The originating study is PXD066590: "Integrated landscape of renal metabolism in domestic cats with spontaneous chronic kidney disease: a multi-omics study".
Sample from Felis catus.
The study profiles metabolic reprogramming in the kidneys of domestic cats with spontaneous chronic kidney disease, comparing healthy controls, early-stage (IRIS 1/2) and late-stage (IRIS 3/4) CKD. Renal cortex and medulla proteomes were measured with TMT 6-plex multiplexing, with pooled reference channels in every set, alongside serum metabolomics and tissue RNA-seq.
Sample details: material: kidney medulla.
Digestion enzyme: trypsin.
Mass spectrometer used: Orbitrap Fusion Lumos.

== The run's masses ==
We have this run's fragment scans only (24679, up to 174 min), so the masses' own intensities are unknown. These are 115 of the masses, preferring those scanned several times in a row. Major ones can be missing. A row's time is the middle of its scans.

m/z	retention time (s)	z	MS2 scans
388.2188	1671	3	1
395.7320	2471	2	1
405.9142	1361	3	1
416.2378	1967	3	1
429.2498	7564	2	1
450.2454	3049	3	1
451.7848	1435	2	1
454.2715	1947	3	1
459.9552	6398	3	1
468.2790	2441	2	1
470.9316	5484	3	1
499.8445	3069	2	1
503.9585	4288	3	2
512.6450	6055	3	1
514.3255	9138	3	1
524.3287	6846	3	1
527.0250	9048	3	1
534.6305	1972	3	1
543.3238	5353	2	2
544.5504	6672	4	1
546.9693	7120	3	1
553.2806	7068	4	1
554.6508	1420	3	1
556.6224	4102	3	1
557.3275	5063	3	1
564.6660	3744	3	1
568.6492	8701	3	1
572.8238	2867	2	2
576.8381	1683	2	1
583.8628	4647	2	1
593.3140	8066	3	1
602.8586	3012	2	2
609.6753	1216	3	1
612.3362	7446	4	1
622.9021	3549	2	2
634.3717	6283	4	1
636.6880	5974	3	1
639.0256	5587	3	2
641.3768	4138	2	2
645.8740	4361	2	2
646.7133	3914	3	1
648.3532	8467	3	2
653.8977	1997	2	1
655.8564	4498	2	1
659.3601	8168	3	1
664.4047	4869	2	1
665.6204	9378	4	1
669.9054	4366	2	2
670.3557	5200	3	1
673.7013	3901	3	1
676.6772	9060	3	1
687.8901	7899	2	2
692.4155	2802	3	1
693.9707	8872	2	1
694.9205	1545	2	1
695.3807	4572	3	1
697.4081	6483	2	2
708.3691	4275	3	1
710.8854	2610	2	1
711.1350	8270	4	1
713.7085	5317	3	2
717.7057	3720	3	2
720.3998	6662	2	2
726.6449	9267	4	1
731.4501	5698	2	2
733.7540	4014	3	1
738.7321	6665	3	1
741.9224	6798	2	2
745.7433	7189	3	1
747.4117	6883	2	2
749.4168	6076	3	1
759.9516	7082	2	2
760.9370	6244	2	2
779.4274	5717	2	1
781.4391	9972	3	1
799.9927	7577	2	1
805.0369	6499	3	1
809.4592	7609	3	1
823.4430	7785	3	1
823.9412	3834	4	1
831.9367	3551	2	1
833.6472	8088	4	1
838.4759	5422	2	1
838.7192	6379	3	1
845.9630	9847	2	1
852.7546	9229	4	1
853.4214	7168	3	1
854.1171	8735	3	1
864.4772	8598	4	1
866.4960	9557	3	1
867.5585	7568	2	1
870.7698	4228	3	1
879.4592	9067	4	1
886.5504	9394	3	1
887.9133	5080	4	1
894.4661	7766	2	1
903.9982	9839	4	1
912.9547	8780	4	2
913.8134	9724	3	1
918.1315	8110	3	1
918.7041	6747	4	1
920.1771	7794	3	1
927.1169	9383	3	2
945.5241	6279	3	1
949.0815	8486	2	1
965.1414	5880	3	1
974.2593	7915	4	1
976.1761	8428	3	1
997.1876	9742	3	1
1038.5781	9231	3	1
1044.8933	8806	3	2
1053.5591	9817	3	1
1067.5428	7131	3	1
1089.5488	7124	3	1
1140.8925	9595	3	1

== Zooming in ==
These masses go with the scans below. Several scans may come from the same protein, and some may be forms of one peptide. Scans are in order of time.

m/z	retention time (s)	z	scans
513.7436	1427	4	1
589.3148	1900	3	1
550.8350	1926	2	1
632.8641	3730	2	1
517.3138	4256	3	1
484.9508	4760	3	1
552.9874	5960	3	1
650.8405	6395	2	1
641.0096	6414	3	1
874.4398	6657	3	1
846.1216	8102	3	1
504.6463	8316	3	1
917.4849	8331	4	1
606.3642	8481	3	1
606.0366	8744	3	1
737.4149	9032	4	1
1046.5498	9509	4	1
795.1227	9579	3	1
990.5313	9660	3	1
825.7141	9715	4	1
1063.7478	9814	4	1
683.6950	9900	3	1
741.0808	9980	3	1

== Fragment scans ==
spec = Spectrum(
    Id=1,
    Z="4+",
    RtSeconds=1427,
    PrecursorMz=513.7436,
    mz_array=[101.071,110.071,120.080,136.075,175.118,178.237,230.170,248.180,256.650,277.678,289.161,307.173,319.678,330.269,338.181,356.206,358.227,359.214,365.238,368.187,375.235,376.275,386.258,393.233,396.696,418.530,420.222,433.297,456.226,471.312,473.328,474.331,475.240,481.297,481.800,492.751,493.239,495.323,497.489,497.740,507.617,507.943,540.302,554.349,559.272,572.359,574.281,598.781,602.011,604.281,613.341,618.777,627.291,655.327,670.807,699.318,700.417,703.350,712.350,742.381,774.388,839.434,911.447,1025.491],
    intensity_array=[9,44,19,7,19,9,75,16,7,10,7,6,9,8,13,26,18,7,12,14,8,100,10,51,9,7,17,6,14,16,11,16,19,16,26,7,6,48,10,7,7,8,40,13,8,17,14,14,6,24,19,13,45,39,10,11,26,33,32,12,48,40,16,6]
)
Peak identities: 175.12 is y1 +R, 338.18 is y2 +Y, 475.24 is y3 +H, 604.28 is y4 +E, 703.35 is y5 +V, 774.39 is y6 +A, 911.45 is y7 +H, 456.23 is y7++, 1025.49 is y8 +N, 598.78 is y10++ +GN, 627.29 is y11++ +G, 418.53 is y11+++, 670.81 is y12++ +S, 699.32 is y13++ +G, 393.23 is b1 +[+229.1629]-Y, 540.30 is b2 +F, 655.33 is b3 +D, 712.35 is b4 +G, 618.78 is y11-NH3++, 365.24 is a1, 110.07 is Imm-H, 120.08 is Imm-F, 136.08 is Imm-Y, 230.17 is tag ion
Proposed peptides:
#1 [+229.1629]-YFDGSGGNNHAVEHYR	secure
Source protein: Triosephosphate isomerase (USP5, A0ABI7XRR2)

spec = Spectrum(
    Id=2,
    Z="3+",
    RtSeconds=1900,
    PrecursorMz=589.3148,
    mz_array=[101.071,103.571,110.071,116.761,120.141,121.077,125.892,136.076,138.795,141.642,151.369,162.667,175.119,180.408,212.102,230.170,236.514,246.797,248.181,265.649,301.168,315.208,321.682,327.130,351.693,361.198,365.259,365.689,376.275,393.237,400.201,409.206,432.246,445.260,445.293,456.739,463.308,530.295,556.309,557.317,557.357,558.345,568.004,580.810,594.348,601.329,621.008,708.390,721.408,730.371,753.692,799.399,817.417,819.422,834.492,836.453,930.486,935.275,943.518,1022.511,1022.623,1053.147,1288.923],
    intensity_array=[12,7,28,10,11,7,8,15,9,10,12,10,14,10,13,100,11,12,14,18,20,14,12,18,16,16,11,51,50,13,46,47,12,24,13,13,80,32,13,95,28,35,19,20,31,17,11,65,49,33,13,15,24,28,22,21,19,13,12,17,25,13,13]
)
Peak identities: 376.28 is y1 +K[+229.1629], 463.31 is y2 +S, 594.35 is y3 +M, 708.39 is y4 +N, 836.45 is y5 +Q, 393.24 is b1 +[+229.1629]-Y, 530.30 is b2 +H, 265.65 is b2++, 601.33 is b3 +A, 301.17 is b3++, 730.37 is b4 +E, 365.69 is b4++, 409.21 is b5++ +S, 930.49 is b6 +L, 445.29 is y2-H2O, 819.42 is y5-NH3, 799.40 is b5-H2O, 400.20 is b5-H2O++, 456.74 is b6-H2O++, 101.07 is Imm-Q, 110.07 is Imm-H, 136.08 is Imm-Y, 230.17 is tag ion
Proposed peptides:
#1 [+229.1629]-YHAESLQNMSK[+229.1629]	secure
Source protein: HEXIM P-TEFb complex subunit 1 (HEXIM1, A0ABI7WWS0)

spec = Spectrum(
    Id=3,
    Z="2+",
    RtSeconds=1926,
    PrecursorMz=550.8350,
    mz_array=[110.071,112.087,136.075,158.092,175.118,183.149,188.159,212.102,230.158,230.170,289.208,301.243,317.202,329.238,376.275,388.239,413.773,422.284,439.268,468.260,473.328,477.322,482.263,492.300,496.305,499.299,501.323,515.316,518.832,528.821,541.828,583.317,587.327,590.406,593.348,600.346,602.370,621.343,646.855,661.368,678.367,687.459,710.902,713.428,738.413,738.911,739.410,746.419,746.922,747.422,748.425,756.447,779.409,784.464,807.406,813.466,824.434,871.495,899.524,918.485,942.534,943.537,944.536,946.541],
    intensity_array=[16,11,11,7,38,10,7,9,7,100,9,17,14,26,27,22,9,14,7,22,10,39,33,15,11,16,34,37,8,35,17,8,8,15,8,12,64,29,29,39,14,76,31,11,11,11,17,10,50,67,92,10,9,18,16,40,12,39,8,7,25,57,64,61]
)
Peak identities: 175.12 is y1 +R, 499.30 is y5, 600.35 is y6 +T, 713.43 is y7 +I, 784.46 is y8 +A, 317.20 is b1 +[+229.1629]-S, 388.24 is b2 +A, 501.32 is b3 +I, 602.37 is b4 +T, 756.45 is b6 +PG, 813.47 is b7 +G, 158.09 is y1-NH3, 583.32 is y6-NH3, 289.21 is a1, 473.33 is a3, 541.83 is precursor-H2O++, 212.10 is internal-PGG, 112.09 is Imm-R-NH3, 230.17 is tag ion
Proposed peptides:
#1 [+229.1629]-SAITPGGLR	secure
Source protein: Serine hydroxymethyltransferase (SHMT2, A0ABI7YGU1)
Likely co-fragmented peptide: [+229.1629]-VYEGERPLTK[+229.1629] (3+), giving 376.28 is y1, 477.32 is y2, 492.30 is b2, 590.41 is y3, 621.34 is b3, 678.37 is b4, 687.46 is y4, 807.41 is b5

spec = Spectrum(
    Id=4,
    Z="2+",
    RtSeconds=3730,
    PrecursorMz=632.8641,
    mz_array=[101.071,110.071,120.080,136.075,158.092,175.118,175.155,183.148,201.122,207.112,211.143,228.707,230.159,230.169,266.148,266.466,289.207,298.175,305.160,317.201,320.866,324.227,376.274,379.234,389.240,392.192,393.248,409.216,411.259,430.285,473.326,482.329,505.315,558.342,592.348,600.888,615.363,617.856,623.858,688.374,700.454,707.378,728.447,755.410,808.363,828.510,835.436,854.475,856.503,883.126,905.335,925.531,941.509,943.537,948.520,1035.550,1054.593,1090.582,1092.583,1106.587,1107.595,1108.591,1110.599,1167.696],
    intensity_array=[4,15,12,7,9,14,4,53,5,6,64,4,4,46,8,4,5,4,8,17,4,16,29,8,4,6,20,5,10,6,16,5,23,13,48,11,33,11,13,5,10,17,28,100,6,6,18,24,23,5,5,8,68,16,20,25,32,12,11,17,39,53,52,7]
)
Peak identities: 175.12 is y1 +R, 409.22 is y3 +SF, 707.38 is y6 +GIQ, 835.44 is y7 +Q, 948.52 is y8 +L, 317.20 is b1 +[+229.1629]-S, 430.29 is b2 +L, 558.34 is b3 +Q, 615.36 is b4 +G, 728.45 is b5 +I, 856.50 is b6 +Q, 943.54 is b7 +S, 158.09 is y1-NH3, 305.16 is y2-NH3, 392.19 is y3-NH3, 925.53 is b7-H2O, 289.21 is a1, 700.45 is a5, 828.51 is a6, 623.86 is precursor-H2O++, 101.07 is Imm-Q, 120.08 is Imm-F, 230.17 is tag ion
Proposed peptides:
#1 [+229.1629]-SLQGIQSFR	secure
Source protein: VWFA domain-containing protein (COL6A2, A0ABI8AFK9)

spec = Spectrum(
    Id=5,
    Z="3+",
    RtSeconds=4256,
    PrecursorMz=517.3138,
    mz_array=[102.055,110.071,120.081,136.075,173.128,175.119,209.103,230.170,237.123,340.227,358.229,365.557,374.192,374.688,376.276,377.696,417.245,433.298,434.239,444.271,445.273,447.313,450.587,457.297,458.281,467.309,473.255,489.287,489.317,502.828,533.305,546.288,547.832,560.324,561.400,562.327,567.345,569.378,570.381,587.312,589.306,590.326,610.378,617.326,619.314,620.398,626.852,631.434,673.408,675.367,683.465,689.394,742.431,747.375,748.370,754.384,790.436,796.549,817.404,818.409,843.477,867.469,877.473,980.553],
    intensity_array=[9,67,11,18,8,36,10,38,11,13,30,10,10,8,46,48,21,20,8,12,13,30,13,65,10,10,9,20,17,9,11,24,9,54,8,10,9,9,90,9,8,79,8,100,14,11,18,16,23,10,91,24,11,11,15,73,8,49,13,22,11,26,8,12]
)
Peak identities: 175.12 is y1 +R, 417.25 is y3 +LE, 546.29 is y4 +E, 617.33 is y5 +A, 754.38 is y6 +H, 377.70 is y6++, 867.47 is y7 +L, 434.24 is y7++, 980.55 is y8 +L, 358.23 is b1 +[+229.1629]-Q, 457.30 is b2 +V, 570.38 is b3 +I, 683.47 is b4 +L, 796.55 is b5 +L, 467.31 is b6++ +H, 502.83 is b7++ +A, 567.35 is b8++ +E, 209.10 is internal-HA, 102.06 is Imm-E, 110.07 is Imm-H, 230.17 is tag ion
Proposed peptides:
#1 [+229.1629]-QVILLHAELER	secure
Source protein: Dephospho-CoA kinase domain containing (DCAKD, A0ABI7WYV4)
Likely co-fragmented peptide: [+229.1629]-TSAALSTVGSAISR (3+), giving 489.29 is b3, 533.31 is y5, 560.32 is b4, 590.33 is y6, 673.41 is b5, 689.39 is y7, 790.44 is y8, 877.47 is y9

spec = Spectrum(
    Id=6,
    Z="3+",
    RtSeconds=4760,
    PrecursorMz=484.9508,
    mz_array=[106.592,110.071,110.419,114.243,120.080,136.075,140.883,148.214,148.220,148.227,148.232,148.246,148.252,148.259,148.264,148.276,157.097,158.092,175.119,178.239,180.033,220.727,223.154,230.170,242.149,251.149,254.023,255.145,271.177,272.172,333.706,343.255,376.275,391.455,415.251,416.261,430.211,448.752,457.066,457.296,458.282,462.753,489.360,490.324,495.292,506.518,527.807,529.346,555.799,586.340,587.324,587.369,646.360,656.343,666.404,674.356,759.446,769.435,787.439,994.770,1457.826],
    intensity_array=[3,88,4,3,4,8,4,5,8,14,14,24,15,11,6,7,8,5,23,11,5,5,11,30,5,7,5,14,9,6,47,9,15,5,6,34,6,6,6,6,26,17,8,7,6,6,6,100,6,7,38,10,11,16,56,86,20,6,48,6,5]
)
Peak identities: 175.12 is y1 +R, 416.26 is y3 +QL, 529.35 is y4 +L, 666.40 is y5 +H, 333.71 is y5++, 555.80 is y9++, 343.26 is b1 +[+229.1629]-I, 458.28 is b2 +D, 587.32 is b3 +E, 674.36 is b4 +S, 787.44 is b5 +I, 462.75 is b6++ +H, 158.09 is y1-NH3, 271.18 is y2-NH3, 656.34 is b4-H2O, 769.44 is b5-H2O, 646.36 is a4, 759.45 is a5, 223.15 is internal-IH-CO, 242.15 is internal-LQ, 251.15 is internal-IH, 110.07 is Imm-H, 230.17 is tag ion
Proposed peptides:
#1 [+229.1629]-IDESIHLQLR	secure
Source protein: Eukaryotic translation initiation factor 3 subunit L (EIF3L, A0ABI8A5A2)

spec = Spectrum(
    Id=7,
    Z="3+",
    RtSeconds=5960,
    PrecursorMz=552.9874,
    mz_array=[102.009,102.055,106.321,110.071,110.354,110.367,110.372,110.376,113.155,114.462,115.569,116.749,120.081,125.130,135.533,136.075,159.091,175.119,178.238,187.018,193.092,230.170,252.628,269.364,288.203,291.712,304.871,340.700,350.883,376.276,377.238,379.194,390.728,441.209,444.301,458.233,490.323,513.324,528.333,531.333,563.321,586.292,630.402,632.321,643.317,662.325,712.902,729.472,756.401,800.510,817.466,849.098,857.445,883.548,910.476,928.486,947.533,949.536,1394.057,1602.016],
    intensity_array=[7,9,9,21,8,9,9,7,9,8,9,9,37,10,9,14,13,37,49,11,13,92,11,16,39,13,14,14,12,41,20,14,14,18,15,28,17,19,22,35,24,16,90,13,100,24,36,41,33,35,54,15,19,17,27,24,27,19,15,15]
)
Peak identities: 175.12 is y1 +R, 458.23 is y4 +GPE, 586.29 is y5 +Q, 643.32 is y6 +G, 756.40 is y7 +L, 857.45 is y8 +T, 928.49 is y9 +A, 531.33 is b3 +[+229.1629]-VTT, 630.40 is b4 +V, 729.47 is b5 +V, 800.51 is b6 +A, 441.21 is y4-NH3, 910.48 is y9-H2O, 513.32 is b3-H2O, 883.55 is b7-H2O, 102.06 is Imm-E, 230.17 is tag ion
Proposed peptides:
#1 [+229.1629]-VTTVVATLGQGPER	secure
Source protein: [tau protein] kinase (GSK3A, A0ABI7ZR49)

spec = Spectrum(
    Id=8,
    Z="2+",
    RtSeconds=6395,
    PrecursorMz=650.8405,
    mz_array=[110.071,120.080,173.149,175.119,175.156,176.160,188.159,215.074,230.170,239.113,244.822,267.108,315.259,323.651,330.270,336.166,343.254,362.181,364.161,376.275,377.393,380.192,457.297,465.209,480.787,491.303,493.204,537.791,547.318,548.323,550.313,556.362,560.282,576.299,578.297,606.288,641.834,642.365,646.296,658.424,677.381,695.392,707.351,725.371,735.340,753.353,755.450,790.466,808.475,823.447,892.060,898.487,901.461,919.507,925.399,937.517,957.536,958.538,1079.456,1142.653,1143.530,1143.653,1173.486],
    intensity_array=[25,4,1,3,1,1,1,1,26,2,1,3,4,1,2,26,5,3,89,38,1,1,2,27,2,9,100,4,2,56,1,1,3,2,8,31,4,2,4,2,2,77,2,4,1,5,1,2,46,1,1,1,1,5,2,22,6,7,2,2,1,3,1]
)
Peak identities: no assignments
Proposed peptides: not identified

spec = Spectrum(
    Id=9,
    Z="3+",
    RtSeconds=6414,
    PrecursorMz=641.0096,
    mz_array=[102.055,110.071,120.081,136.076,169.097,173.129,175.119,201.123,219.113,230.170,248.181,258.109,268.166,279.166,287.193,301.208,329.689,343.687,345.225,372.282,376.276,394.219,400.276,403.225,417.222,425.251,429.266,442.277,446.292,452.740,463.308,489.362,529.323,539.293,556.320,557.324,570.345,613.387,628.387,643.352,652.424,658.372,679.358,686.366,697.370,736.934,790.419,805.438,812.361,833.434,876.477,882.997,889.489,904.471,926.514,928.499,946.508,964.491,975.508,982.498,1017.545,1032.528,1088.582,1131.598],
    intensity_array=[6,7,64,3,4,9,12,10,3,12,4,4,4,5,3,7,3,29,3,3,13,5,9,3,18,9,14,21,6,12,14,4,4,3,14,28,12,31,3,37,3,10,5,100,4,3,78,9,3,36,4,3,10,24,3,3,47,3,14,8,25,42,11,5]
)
Peak identities: 175.12 is y1 +R, 345.23 is y3 +AV, 442.28 is y4 +P, 556.32 is y5 +N, 643.35 is y6 +S, 790.42 is y7 +F, 889.49 is y8 +V, 946.51 is y9 +G, 1017.55 is y10 +A, 1088.58 is y11 +A, 301.21 is b1 +[+229.1629]-A, 429.27 is b2 +Q, 557.32 is b3 +Q, 686.37 is b4 +E, 833.43 is b5 +F, 904.47 is b6 +A, 975.51 is b7 +A, 1032.53 is b8 +G, 1131.60 is b9 +V, 425.25 is y4-NH3, 539.29 is y5-NH3, 928.50 is y9-H2O, 529.32 is a3, 658.37 is a4, 805.44 is a5, 876.48 is a6, 169.10 is internal-PA, 219.11 is internal-FA, 258.11 is internal-QE, 268.17 is internal-PAV, 102.06 is Imm-E, 120.08 is Imm-F, 230.17 is tag ion
Proposed peptides:
#1 [+229.1629]-AQQEFAAGVFSNPAVR	secure
Source protein: Secretory carrier-associated membrane protein (SCAMP3, A0ABI7WZ06)

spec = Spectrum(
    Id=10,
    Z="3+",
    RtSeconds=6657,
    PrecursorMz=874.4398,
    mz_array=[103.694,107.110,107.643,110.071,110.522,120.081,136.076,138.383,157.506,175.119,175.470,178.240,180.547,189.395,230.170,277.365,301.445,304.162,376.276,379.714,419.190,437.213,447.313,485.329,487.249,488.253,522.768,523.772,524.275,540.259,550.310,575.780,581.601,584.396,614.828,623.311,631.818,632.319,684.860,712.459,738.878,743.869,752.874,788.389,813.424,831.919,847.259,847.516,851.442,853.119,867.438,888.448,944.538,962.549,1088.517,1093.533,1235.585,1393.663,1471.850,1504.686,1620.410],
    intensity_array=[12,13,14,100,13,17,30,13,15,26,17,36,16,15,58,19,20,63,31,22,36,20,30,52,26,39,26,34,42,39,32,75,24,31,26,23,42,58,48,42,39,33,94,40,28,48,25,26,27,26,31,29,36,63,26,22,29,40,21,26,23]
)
Peak identities: 175.12 is y1 +R, 304.16 is y2 +E, 419.19 is y3 +D, 888.45 is y7, 1088.52 is y9 +EA, 1235.59 is y10 +F, 1393.66 is y12 +GT, 485.33 is b3 +[+229.1629]-VGV, 584.40 is b4 +V, 712.46 is b5 +Q, 962.55 is b7 +YS, 550.31 is b8++ +H, 614.83 is b9++ +E, 831.92 is b13++, 867.44 is b14++ +A, 1504.69 is y13-H2O, 944.54 is b7-H2O, 684.86 is b11-H2O++, 110.07 is Imm-H, 120.08 is Imm-F, 136.08 is Imm-Y, 230.17 is tag ion
Proposed peptides:
#1 [+229.1629]-VGVVQYSHEGTFEAIQLDDER	secure
Source protein: VWFA domain-containing protein (COL6A2, A0ABI8AFK9)

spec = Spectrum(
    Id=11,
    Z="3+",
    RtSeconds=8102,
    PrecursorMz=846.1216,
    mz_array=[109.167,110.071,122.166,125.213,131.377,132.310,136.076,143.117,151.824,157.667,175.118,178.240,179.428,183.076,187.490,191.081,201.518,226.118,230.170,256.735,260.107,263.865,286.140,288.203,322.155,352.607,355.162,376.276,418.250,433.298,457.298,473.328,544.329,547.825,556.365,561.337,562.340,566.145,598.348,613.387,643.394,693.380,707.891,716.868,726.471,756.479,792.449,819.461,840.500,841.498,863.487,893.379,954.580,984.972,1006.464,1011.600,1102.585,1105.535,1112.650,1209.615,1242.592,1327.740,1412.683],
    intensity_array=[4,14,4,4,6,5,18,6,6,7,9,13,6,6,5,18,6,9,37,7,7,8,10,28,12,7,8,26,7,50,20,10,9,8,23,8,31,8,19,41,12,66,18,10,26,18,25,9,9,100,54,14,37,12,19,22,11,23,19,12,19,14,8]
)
Peak identities: 376.28 is y1 +K[+229.1629], 433.30 is y2 +G, 562.34 is y3 +E, 693.38 is y4 +M, 792.45 is y5 +V, 863.49 is y6 +A, 1209.62 is y9 +SC[+57.0215]V, 457.30 is b3 +[+229.1629]-GAV, 556.37 is b4 +V, 613.39 is b5 +G, 726.47 is b6 +I, 841.50 is b7 +D, 954.58 is b8 +L, 1011.60 is b9 +G, 1112.65 is b10 +T, 1327.74 is b12 +TN, 544.33 is y3-H2O, 260.11 is internal-C[+57.0215]V, 286.14 is internal-GID, 230.17 is tag ion
Proposed peptides:
#1 [+229.1629]-GAVVGIDLGTTNSC[+57.0215]VAVMEGK[+229.1629]	secure
Source protein: Stress-70 protein, mitochondrial (HSPA9, A0ABI7Z9Y6)

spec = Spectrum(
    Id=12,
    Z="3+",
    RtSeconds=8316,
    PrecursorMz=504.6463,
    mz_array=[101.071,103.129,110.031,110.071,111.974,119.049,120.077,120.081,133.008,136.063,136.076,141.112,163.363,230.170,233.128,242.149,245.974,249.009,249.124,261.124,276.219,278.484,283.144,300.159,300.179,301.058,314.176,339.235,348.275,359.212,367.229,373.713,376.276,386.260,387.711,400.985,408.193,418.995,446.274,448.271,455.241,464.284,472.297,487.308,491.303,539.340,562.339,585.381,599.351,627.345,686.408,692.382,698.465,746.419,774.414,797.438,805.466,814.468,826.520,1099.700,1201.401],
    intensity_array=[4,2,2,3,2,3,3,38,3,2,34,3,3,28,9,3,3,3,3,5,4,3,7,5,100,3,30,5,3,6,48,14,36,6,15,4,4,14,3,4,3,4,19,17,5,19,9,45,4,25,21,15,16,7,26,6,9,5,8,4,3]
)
Peak identities: 376.28 is y1 +K[+229.1629], 539.34 is y2 +Y, 686.41 is y3 +F, 814.47 is y4 +Q, 464.28 is y5++ +I, 359.21 is b1 +[+229.1629]-E, 472.30 is b2 +L, 585.38 is b3 +L, 698.47 is b4 +I, 826.52 is b5 +Q, 797.44 is y4-NH3, 101.07 is Imm-Q, 120.08 is Imm-F, 136.08 is Imm-Y, 230.17 is tag ion
Proposed peptides:
#1 [+229.1629]-ELLIQFYK[+229.1629]	secure
Source protein: Argonaute RISC component 1 (AGO1, A0ABI7ZPI5)

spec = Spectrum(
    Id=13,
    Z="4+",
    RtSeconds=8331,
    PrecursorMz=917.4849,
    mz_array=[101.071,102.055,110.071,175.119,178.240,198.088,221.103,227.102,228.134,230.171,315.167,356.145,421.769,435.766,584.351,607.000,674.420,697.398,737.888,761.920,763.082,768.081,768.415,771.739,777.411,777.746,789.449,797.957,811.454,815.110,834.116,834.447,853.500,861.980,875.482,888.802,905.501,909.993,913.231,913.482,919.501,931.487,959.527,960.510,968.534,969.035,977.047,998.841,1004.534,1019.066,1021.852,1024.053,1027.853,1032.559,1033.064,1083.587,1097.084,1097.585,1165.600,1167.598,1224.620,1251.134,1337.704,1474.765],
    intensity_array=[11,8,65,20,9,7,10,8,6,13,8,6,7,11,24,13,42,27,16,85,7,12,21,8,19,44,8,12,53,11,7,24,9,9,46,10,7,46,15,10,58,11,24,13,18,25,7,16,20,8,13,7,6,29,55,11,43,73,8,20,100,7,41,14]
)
Peak identities: 175.12 is y1 +R, 674.42 is y6, 789.45 is y7 +D, 1004.53 is y9 +QS, 1167.60 is y10 +Y, 1224.62 is y11 +G, 1337.70 is y12 +L, 1474.77 is y13 +H, 737.89 is y13++, 435.77 is b5++, 584.35 is b8++ +PLS, 697.40 is b10++ +PE, 761.92 is b11++ +E, 811.45 is b12++ +V, 875.48 is b13++ +Q, 968.53 is b15++ +SV, 1032.56 is b16++ +Q, 1097.08 is b17++ +E, 777.41 is b18+++ +H, 815.11 is b19+++ +L, 834.12 is b20+++ +G, 853.50 is b5-NH3, 909.99 is b14-H2O++, 959.53 is b15-H2O++, 1024.05 is b16-NH3++, 913.23 is precursor-NH3++++, 227.10 is internal-EP, 228.13 is internal-VQ, 315.17 is internal-VQS, 356.15 is internal-PEE, 101.07 is Imm-Q, 102.06 is Imm-E, 110.07 is Imm-H, 230.17 is tag ion, 777.75 is b18+++ M+1, 913.48 is precursor-NH3++++ M+1, 969.04 is b15++ M+1, 1033.06 is b16++ M+1, 1097.59 is b17++ M+1
Proposed peptides:
#1 [+229.1629]-ELLREPLSPEEVQSVQEHLGYQSDSLLSVR	secure
Source protein: Anamorsin (CIAPIN1, A0ABI7VW82)

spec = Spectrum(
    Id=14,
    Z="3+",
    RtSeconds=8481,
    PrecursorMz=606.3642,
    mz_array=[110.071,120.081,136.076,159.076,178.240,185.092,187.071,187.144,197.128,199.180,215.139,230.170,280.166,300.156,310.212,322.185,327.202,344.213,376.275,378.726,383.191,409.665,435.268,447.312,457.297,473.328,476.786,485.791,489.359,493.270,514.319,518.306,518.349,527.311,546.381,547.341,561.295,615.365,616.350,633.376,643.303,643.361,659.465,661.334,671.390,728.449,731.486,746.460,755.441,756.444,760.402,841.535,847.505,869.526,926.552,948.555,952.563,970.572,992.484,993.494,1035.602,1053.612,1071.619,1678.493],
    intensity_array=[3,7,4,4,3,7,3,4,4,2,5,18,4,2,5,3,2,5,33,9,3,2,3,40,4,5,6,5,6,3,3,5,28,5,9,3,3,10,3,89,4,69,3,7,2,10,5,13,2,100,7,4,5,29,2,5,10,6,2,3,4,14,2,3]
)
Peak identities: 376.28 is y1 +K[+229.1629], 447.31 is y2 +A, 518.35 is y3 +A, 633.38 is y4 +N[+0.9840], 746.46 is y5 +L, 847.51 is y6 +T, 948.56 is y7 +T, 344.21 is b1 +[+229.1629]-N, 457.30 is b2 +L, 514.32 is b3 +G, 643.36 is b4 +E, 756.44 is b5 +L, 869.53 is b6 +I, 970.57 is b7 +T, 1071.62 is b8 +T, 615.37 is y4-H2O, 616.35 is y4-NH3, 952.56 is b7-H2O, 1053.61 is b8-H2O, 728.45 is a5, 841.54 is a6, 159.08 is internal-GE-CO, 187.07 is internal-GE, 187.14 is internal-IT-CO, 197.13 is internal-IT-H2O, 215.14 is internal-IT, 300.16 is internal-LGE, 230.17 is tag ion
Proposed peptides:
#1 [+229.1629]-NLGELITTLN[+0.9840]AAK[+229.1629]	secure
Source protein: Triosephosphate isomerase (USP5, A0ABI7XRR2)

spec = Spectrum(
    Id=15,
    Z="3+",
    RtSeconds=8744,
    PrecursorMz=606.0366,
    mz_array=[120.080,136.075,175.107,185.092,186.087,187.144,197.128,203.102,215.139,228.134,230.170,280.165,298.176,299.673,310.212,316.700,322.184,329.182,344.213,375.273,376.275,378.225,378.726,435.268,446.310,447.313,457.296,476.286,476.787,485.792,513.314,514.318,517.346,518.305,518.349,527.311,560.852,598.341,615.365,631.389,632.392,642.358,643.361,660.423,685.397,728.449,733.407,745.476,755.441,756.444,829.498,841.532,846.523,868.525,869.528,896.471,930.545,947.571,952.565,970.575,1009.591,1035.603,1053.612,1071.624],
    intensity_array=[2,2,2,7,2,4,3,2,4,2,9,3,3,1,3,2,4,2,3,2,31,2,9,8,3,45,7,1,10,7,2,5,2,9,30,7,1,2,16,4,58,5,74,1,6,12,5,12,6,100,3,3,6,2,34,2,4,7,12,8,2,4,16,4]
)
Against scan 14, this peptide measures about 0.98 Da lighter. Recurring here: that scan's b4, b5, b6, b7, b8, y1, y2 and y3. Moved by the same mass: that scan's y4 to 632.39, y5 to 745.48, y6 to 846.52, y7 to 947.57.
Peak identities: 376.28 is y1 +K[+229.1629], 447.31 is y2 +A, 518.35 is y3 +A, 632.39 is y4 +N, 316.70 is y4++, 745.48 is y5 +L, 846.52 is y6 +T, 947.57 is y7 +T, 344.21 is b1 +[+229.1629]-N, 457.30 is b2 +L, 514.32 is b3 +G, 643.36 is b4 +E, 756.44 is b5 +L, 869.53 is b6 +I, 970.58 is b7 +T, 1071.62 is b8 +T, 615.37 is y4-NH3, 728.45 is y5-NH3, 829.50 is y6-NH3, 930.55 is y7-NH3, 952.57 is b7-H2O, 1053.61 is b8-H2O, 841.53 is a6, 175.11 is internal-TT-CO, 185.09 is internal-TT-H2O, 186.09 is internal-NA, 187.14 is internal-IT-CO, 197.13 is internal-IT-H2O, 203.10 is internal-TT, 215.14 is internal-IT, 228.13 is internal-LN, 329.18 is internal-TLN, 230.17 is tag ion
Proposed peptides:
#1 [+229.1629]-NLGELITTLNAAK[+229.1629]	secure
Source protein: Triosephosphate isomerase (USP5, A0ABI7XRR2)

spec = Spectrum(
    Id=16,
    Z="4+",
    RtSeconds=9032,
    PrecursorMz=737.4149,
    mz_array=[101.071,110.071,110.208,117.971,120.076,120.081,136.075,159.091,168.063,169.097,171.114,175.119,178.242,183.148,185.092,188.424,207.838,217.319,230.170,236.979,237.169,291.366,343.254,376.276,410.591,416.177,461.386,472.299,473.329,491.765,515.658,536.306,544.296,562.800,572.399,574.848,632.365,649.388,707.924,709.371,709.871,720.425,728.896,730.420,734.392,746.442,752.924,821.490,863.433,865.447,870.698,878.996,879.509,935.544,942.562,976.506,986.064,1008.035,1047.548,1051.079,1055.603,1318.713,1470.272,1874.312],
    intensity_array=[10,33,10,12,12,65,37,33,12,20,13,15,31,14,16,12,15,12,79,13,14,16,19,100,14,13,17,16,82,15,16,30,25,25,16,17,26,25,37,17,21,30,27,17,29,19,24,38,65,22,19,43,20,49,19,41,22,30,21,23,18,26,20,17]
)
Peak identities: 376.28 is y1 +K[+229.1629], 536.31 is y2 +C[+57.0215], 649.39 is y3 +L, 720.43 is y4 +A, 707.92 is y10++, 821.49 is y12++ +NL, 879.00 is y13++ +D, 935.54 is y14++ +L, 986.06 is y15++ +T, 343.25 is b1 +[+229.1629]-L, 734.39 is b4 +FED, 863.43 is b5 +E, 1008.04 is b15++, 632.37 is y3-NH3, 101.07 is Imm-Q, 120.08 is Imm-F, 230.17 is tag ion
Proposed peptides:
#1 [+229.1629]-LFEDELTLDNLTRPQLVALC[+57.0215]K[+229.1629]	secure
Source protein: Mitochondrial proton/calcium exchanger protein (LETM1, A0ABI7YK53)

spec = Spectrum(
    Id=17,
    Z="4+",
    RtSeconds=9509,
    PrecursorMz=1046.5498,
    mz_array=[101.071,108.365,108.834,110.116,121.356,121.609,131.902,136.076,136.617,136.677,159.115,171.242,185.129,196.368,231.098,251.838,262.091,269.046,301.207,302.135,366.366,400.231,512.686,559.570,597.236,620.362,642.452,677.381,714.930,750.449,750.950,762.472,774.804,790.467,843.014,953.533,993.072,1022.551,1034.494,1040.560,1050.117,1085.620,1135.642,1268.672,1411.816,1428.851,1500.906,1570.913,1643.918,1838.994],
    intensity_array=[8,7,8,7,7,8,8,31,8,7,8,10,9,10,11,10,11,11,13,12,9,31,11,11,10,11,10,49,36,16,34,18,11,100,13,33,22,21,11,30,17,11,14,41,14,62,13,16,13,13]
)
Peak identities: 400.23 is y3 +PQR, 1428.85 is y10, 714.93 is y10++, 750.45 is y11++ +A, 1570.91 is y12 +A, 993.07 is y16++, 301.21 is b1 +[+229.1629]-A, 620.36 is b4 +TFA, 677.38 is b5 +G, 790.47 is b6 +L, 953.53 is b7 +Y, 1040.56 is b8 +S, 1268.67 is b10 +LD, 1411.82 is y10-NH3, 1022.55 is b8-H2O, 1135.64 is b9-H2O, 762.47 is a6, 185.13 is internal-AI, 231.10 is internal-TE, 302.14 is internal-TEA, 101.07 is Imm-Q, 136.08 is Imm-Y
Proposed peptides:
#1 [+229.1629]-ATFAGLYSLDMGEEGDQAITEALAAPSQFVLK[+229.1629]PQR	probable
Source protein: Glutathione synthetase (GSS, A0ABI8A8G0)

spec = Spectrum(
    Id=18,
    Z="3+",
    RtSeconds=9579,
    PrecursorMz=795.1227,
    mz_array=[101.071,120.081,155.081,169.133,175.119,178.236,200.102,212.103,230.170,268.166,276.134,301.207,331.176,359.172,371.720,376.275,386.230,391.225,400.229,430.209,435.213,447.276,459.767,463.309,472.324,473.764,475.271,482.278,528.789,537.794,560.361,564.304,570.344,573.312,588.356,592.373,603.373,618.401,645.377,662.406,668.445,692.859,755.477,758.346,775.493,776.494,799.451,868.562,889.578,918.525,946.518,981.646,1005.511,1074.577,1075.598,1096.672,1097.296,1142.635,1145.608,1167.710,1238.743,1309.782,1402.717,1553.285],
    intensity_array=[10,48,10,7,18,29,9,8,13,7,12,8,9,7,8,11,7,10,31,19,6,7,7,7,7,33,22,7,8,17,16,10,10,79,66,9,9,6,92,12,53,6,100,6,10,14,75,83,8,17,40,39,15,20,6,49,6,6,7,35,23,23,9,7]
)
Peak identities: 175.12 is y1 +R, 472.32 is y4 +ALL, 668.45 is y6 +PV, 755.48 is y7 +S, 868.56 is y8 +L, 981.65 is y9 +L, 1096.67 is y10 +D, 1167.71 is y11 +A, 1238.74 is y12 +A, 1309.78 is y13 +A, 301.21 is b1 +[+229.1629]-A, 475.27 is b3 +SS, 588.36 is b4 +I, 645.38 is b5 +G, 799.45 is b7 +PG, 946.52 is b8 +F, 1074.58 is b9 +Q, 1145.61 is b10 +A, 1402.72 is b13 +AAD, 570.34 is b4-H2O, 447.28 is a3, 560.36 is a4, 918.53 is a8, 155.08 is internal-GP, 200.10 is internal-QA, 212.10 is internal-GPG, 268.17 is internal-IGP, 276.13 is internal-FQ, 359.17 is internal-GPGF, 430.21 is internal-PGFQ, 101.07 is Imm-Q, 120.08 is Imm-F, 230.17 is tag ion
Proposed peptides:
#1 [+229.1629]-ASSIGPGFQAAADLLSPVALLR	secure
Source protein: Major facilitator superfamily (MFS) profile domain-containing protein (A0ABI7ZSW6)

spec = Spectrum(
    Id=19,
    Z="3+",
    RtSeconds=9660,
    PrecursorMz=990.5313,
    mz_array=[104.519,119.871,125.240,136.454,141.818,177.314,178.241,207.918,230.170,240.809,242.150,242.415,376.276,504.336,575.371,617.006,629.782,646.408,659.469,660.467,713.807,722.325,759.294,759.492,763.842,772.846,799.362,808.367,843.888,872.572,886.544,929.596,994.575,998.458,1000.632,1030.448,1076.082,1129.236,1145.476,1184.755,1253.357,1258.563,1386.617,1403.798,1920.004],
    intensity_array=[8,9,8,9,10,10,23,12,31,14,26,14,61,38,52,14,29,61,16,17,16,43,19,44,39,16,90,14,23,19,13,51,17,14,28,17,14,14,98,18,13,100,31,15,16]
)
Peak identities: 376.28 is y1 +K[+229.1629], 504.34 is y2 +Q, 575.37 is y3 +A, 646.41 is y4 +A, 759.49 is y5 +L, 872.57 is y6 +L, 929.60 is y7 +G, 1000.63 is y8 +A, 1184.76 is y10 +AL, 1030.45 is b6, 1145.48 is b7 +D, 1258.56 is b8 +I, 1386.62 is b9 +Q, 242.15 is internal-IQ, 230.17 is tag ion
Proposed peptides:
#1 [+229.1629]-YC[+57.0215]TFNDDIQGTAAVALAGLLAAQK[+229.1629]	secure
Source protein: Malic enzyme (ME2, A0ABI7XDN3)

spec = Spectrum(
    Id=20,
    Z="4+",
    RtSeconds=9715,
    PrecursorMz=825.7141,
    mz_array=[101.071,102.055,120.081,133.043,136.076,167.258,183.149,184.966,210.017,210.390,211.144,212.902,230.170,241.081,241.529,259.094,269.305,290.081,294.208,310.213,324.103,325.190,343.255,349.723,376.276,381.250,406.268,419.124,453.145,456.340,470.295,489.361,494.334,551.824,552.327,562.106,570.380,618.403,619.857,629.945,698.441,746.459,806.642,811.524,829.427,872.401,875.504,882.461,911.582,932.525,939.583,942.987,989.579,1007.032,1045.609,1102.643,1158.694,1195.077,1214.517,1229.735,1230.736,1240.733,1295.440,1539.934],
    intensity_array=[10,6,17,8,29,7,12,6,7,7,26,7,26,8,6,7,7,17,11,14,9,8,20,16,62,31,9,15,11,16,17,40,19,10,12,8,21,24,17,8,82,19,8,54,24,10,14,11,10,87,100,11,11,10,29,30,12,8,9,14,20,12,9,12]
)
Peak identities: 376.28 is y1 +K[+229.1629], 489.36 is y2 +L, 618.40 is y3 +E, 746.46 is y4 +Q, 875.50 is y5 +E, 932.53 is y6 +G, 1045.61 is y7 +I, 1158.69 is y8 +I, 1229.74 is y9 +A, 343.26 is b1 +[+229.1629]-L, 456.34 is b2 +L, 570.38 is b3 +N, 698.44 is b4 +Q, 811.52 is b5 +L, 939.58 is b6 +Q, 1102.64 is b7 +Y, 911.58 is a6, 183.15 is internal-IP-CO, 211.14 is internal-IP, 241.08 is internal-EE-H2O, 259.09 is internal-EE, 290.08 is internal-C[+57.0215]E, 310.21 is internal-PLV, 324.10 is internal-YC[+57.0215], 381.25 is internal-GIPL, 419.12 is internal-C[+57.0215]EE, 453.15 is internal-YC[+57.0215]E, 494.33 is internal-PLVAI, 101.07 is Imm-Q, 102.06 is Imm-E, 133.04 is Imm-C(cam), 136.08 is Imm-Y, 230.17 is tag ion, 1230.74 is y9 M+1
Proposed peptides:
#1 [+229.1629]-LLNQLQYC[+57.0215]EEAGIPLVAIIGEQELK[+229.1629]	secure
Source protein: Histidine--tRNA ligase, cytoplasmic (HARS1, A0ABI8AAL7)

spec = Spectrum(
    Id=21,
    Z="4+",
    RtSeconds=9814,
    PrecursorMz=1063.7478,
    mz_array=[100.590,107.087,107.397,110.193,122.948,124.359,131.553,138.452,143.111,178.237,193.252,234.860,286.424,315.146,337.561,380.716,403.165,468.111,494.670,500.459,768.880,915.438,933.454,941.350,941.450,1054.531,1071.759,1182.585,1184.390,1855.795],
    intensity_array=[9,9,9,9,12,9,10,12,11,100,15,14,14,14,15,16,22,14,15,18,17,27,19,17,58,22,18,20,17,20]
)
Peak identities: 941.45 is y9, 1054.53 is y10 +L, 1182.59 is y11 +Q, 933.45 is b6, 915.44 is b6-H2O, 403.17 is internal-C[+57.0215]LE
Proposed peptides:
#1 [+229.1629]-WDVDTSWQC[+57.0215]LEYYAGLAGSMAGEHIQLPGGSFGYTR	uncertain
Source protein: Aldehyde dehydrogenase domain-containing protein (ALDH9A1, A0ABI7W1M2), if the peptide is right

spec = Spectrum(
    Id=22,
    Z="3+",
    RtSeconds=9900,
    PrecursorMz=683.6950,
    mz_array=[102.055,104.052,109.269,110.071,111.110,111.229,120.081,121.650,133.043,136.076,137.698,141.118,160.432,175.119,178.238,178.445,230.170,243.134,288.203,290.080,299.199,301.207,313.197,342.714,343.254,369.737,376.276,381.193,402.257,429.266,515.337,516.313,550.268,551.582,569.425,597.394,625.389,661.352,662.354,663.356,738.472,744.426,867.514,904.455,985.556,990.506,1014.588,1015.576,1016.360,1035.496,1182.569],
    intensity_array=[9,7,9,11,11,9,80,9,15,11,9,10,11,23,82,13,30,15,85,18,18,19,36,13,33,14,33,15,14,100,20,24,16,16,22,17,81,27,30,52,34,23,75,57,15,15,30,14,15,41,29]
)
Peak identities: 175.12 is y1 +R, 288.20 is y2 +I, 516.31 is y4 +LD, 744.43 is y6 +EV, 904.46 is y7 +C[+57.0215], 1035.50 is y8 +M, 1182.57 is y9 +F, 301.21 is b1 +[+229.1629]-A, 429.27 is b2 +Q, 625.39 is b4 +PV, 738.47 is b5 +I, 867.51 is b6 +E, 1014.59 is b7 +F, 597.39 is a4, 243.13 is internal-IE, 290.08 is internal-C[+57.0215]E, 102.06 is Imm-E, 104.05 is Imm-M, 120.08 is Imm-F, 133.04 is Imm-C(cam), 230.17 is tag ion
Proposed peptides:
#1 [+229.1629]-AQPVIEFMC[+57.0215]EVLDIR	secure
Source protein: Argonaute RISC component 1 (AGO1, A0ABI7ZPI5)

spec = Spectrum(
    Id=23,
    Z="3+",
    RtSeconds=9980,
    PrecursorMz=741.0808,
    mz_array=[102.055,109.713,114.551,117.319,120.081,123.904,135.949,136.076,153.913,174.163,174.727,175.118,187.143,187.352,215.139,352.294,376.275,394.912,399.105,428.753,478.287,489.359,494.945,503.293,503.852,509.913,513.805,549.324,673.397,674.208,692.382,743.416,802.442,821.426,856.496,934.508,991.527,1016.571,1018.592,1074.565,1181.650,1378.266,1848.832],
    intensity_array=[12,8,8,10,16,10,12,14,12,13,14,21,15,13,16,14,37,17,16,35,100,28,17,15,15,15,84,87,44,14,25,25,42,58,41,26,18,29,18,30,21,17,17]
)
Peak identities: 175.12 is y1 +R, 503.29 is y4 +SQI, 673.40 is y6 +GI, 802.44 is y7 +E, 1016.57 is y9 +TL, 692.38 is b4, 821.43 is b5 +E, 934.51 is b6 +I, 991.53 is b7 +G, 1074.57 is b8-H2O, 102.06 is Imm-E, 120.08 is Imm-F
Proposed peptides:
#1 [+229.1629]-SIFDEIGTITLEGISQIR	secure
Source protein: RNA helicase (DNAI3, A0ABI7X8E1)

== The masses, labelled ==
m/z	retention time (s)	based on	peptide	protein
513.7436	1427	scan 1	[+229.1629]-YFDGSGGNNHAVEHYR	USP5
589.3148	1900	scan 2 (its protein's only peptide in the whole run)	[+229.1629]-YHAESLQNMSK[+229.1629]	HEXIM1 (rests on one peptide)
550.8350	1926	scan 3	[+229.1629]-SAITPGGLR	SHMT2
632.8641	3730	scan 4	[+229.1629]-SLQGIQSFR	COL6A2
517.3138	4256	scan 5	[+229.1629]-QVILLHAELER	DCAKD
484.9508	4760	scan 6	[+229.1629]-IDESIHLQLR	EIF3L
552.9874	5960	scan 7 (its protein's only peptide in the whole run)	[+229.1629]-VTTVVATLGQGPER	GSK3A (rests on one peptide)
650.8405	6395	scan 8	unknown	-
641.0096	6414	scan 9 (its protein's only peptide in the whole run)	[+229.1629]-AQQEFAAGVFSNPAVR	SCAMP3 (rests on one peptide)
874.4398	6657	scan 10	[+229.1629]-VGVVQYSHEGTFEAIQLDDER	COL6A2
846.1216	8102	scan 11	[+229.1629]-GAVVGIDLGTTNSC[+57.0215]VAVMEGK[+229.1629]	HSPA9
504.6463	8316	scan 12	[+229.1629]-ELLIQFYK[+229.1629]	AGO1
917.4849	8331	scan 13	[+229.1629]-ELLREPLSPEEVQSVQEHLGYQSDSLLSVR	CIAPIN1
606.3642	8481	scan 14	[+229.1629]-NLGELITTLN[+0.9840]AAK[+229.1629]	USP5
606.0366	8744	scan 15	[+229.1629]-NLGELITTLNAAK[+229.1629]	USP5
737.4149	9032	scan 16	[+229.1629]-LFEDELTLDNLTRPQLVALC[+57.0215]K[+229.1629]	LETM1
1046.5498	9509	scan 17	[+229.1629]-ATFAGLYSLDMGEEGDQAITEALAAPSQFVLK[+229.1629]PQR	GSS
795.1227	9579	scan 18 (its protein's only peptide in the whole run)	[+229.1629]-ASSIGPGFQAAADLLSPVALLR	Major facilitator superfamily (MFS) profile domain-containing protein (A0ABI7ZSW6) (rests on one peptide)
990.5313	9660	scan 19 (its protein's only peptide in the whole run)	[+229.1629]-YC[+57.0215]TFNDDIQGTAAVALAGLLAAQK[+229.1629]	ME2 (rests on one peptide)
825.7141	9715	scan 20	[+229.1629]-LLNQLQYC[+57.0215]EEAGIPLVAIIGEQELK[+229.1629]	HARS1
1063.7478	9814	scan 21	[+229.1629]-WDVDTSWQC[+57.0215]LEYYAGLAGSMAGEHIQLPGGSFGYTR (uncertain)	ALDH9A1, if the peptide is right
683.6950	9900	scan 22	[+229.1629]-AQPVIEFMC[+57.0215]EVLDIR	AGO1
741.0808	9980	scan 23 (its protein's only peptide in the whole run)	[+229.1629]-SIFDEIGTITLEGISQIR	DNAI3 (rests on one peptide)

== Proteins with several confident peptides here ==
- Scans 1, 14 and 15: 2 peptides of Triosephosphate isomerase (USP5, A0ABI7XRR2). These scans cover residues 256-271 and 862-874 of its 1090 residues.
- Scans 4 and 10: 2 peptides of VWFA domain-containing protein (COL6A2, A0ABI8AFK9). These scans cover residues 125-133 and 664-684 of its 1010 residues.
- Scans 12 and 22: 2 peptides of Argonaute RISC component 1 (AGO1, A0ABI7ZPI5). These scans cover residues 225-239 and 649-656 of its 860 residues.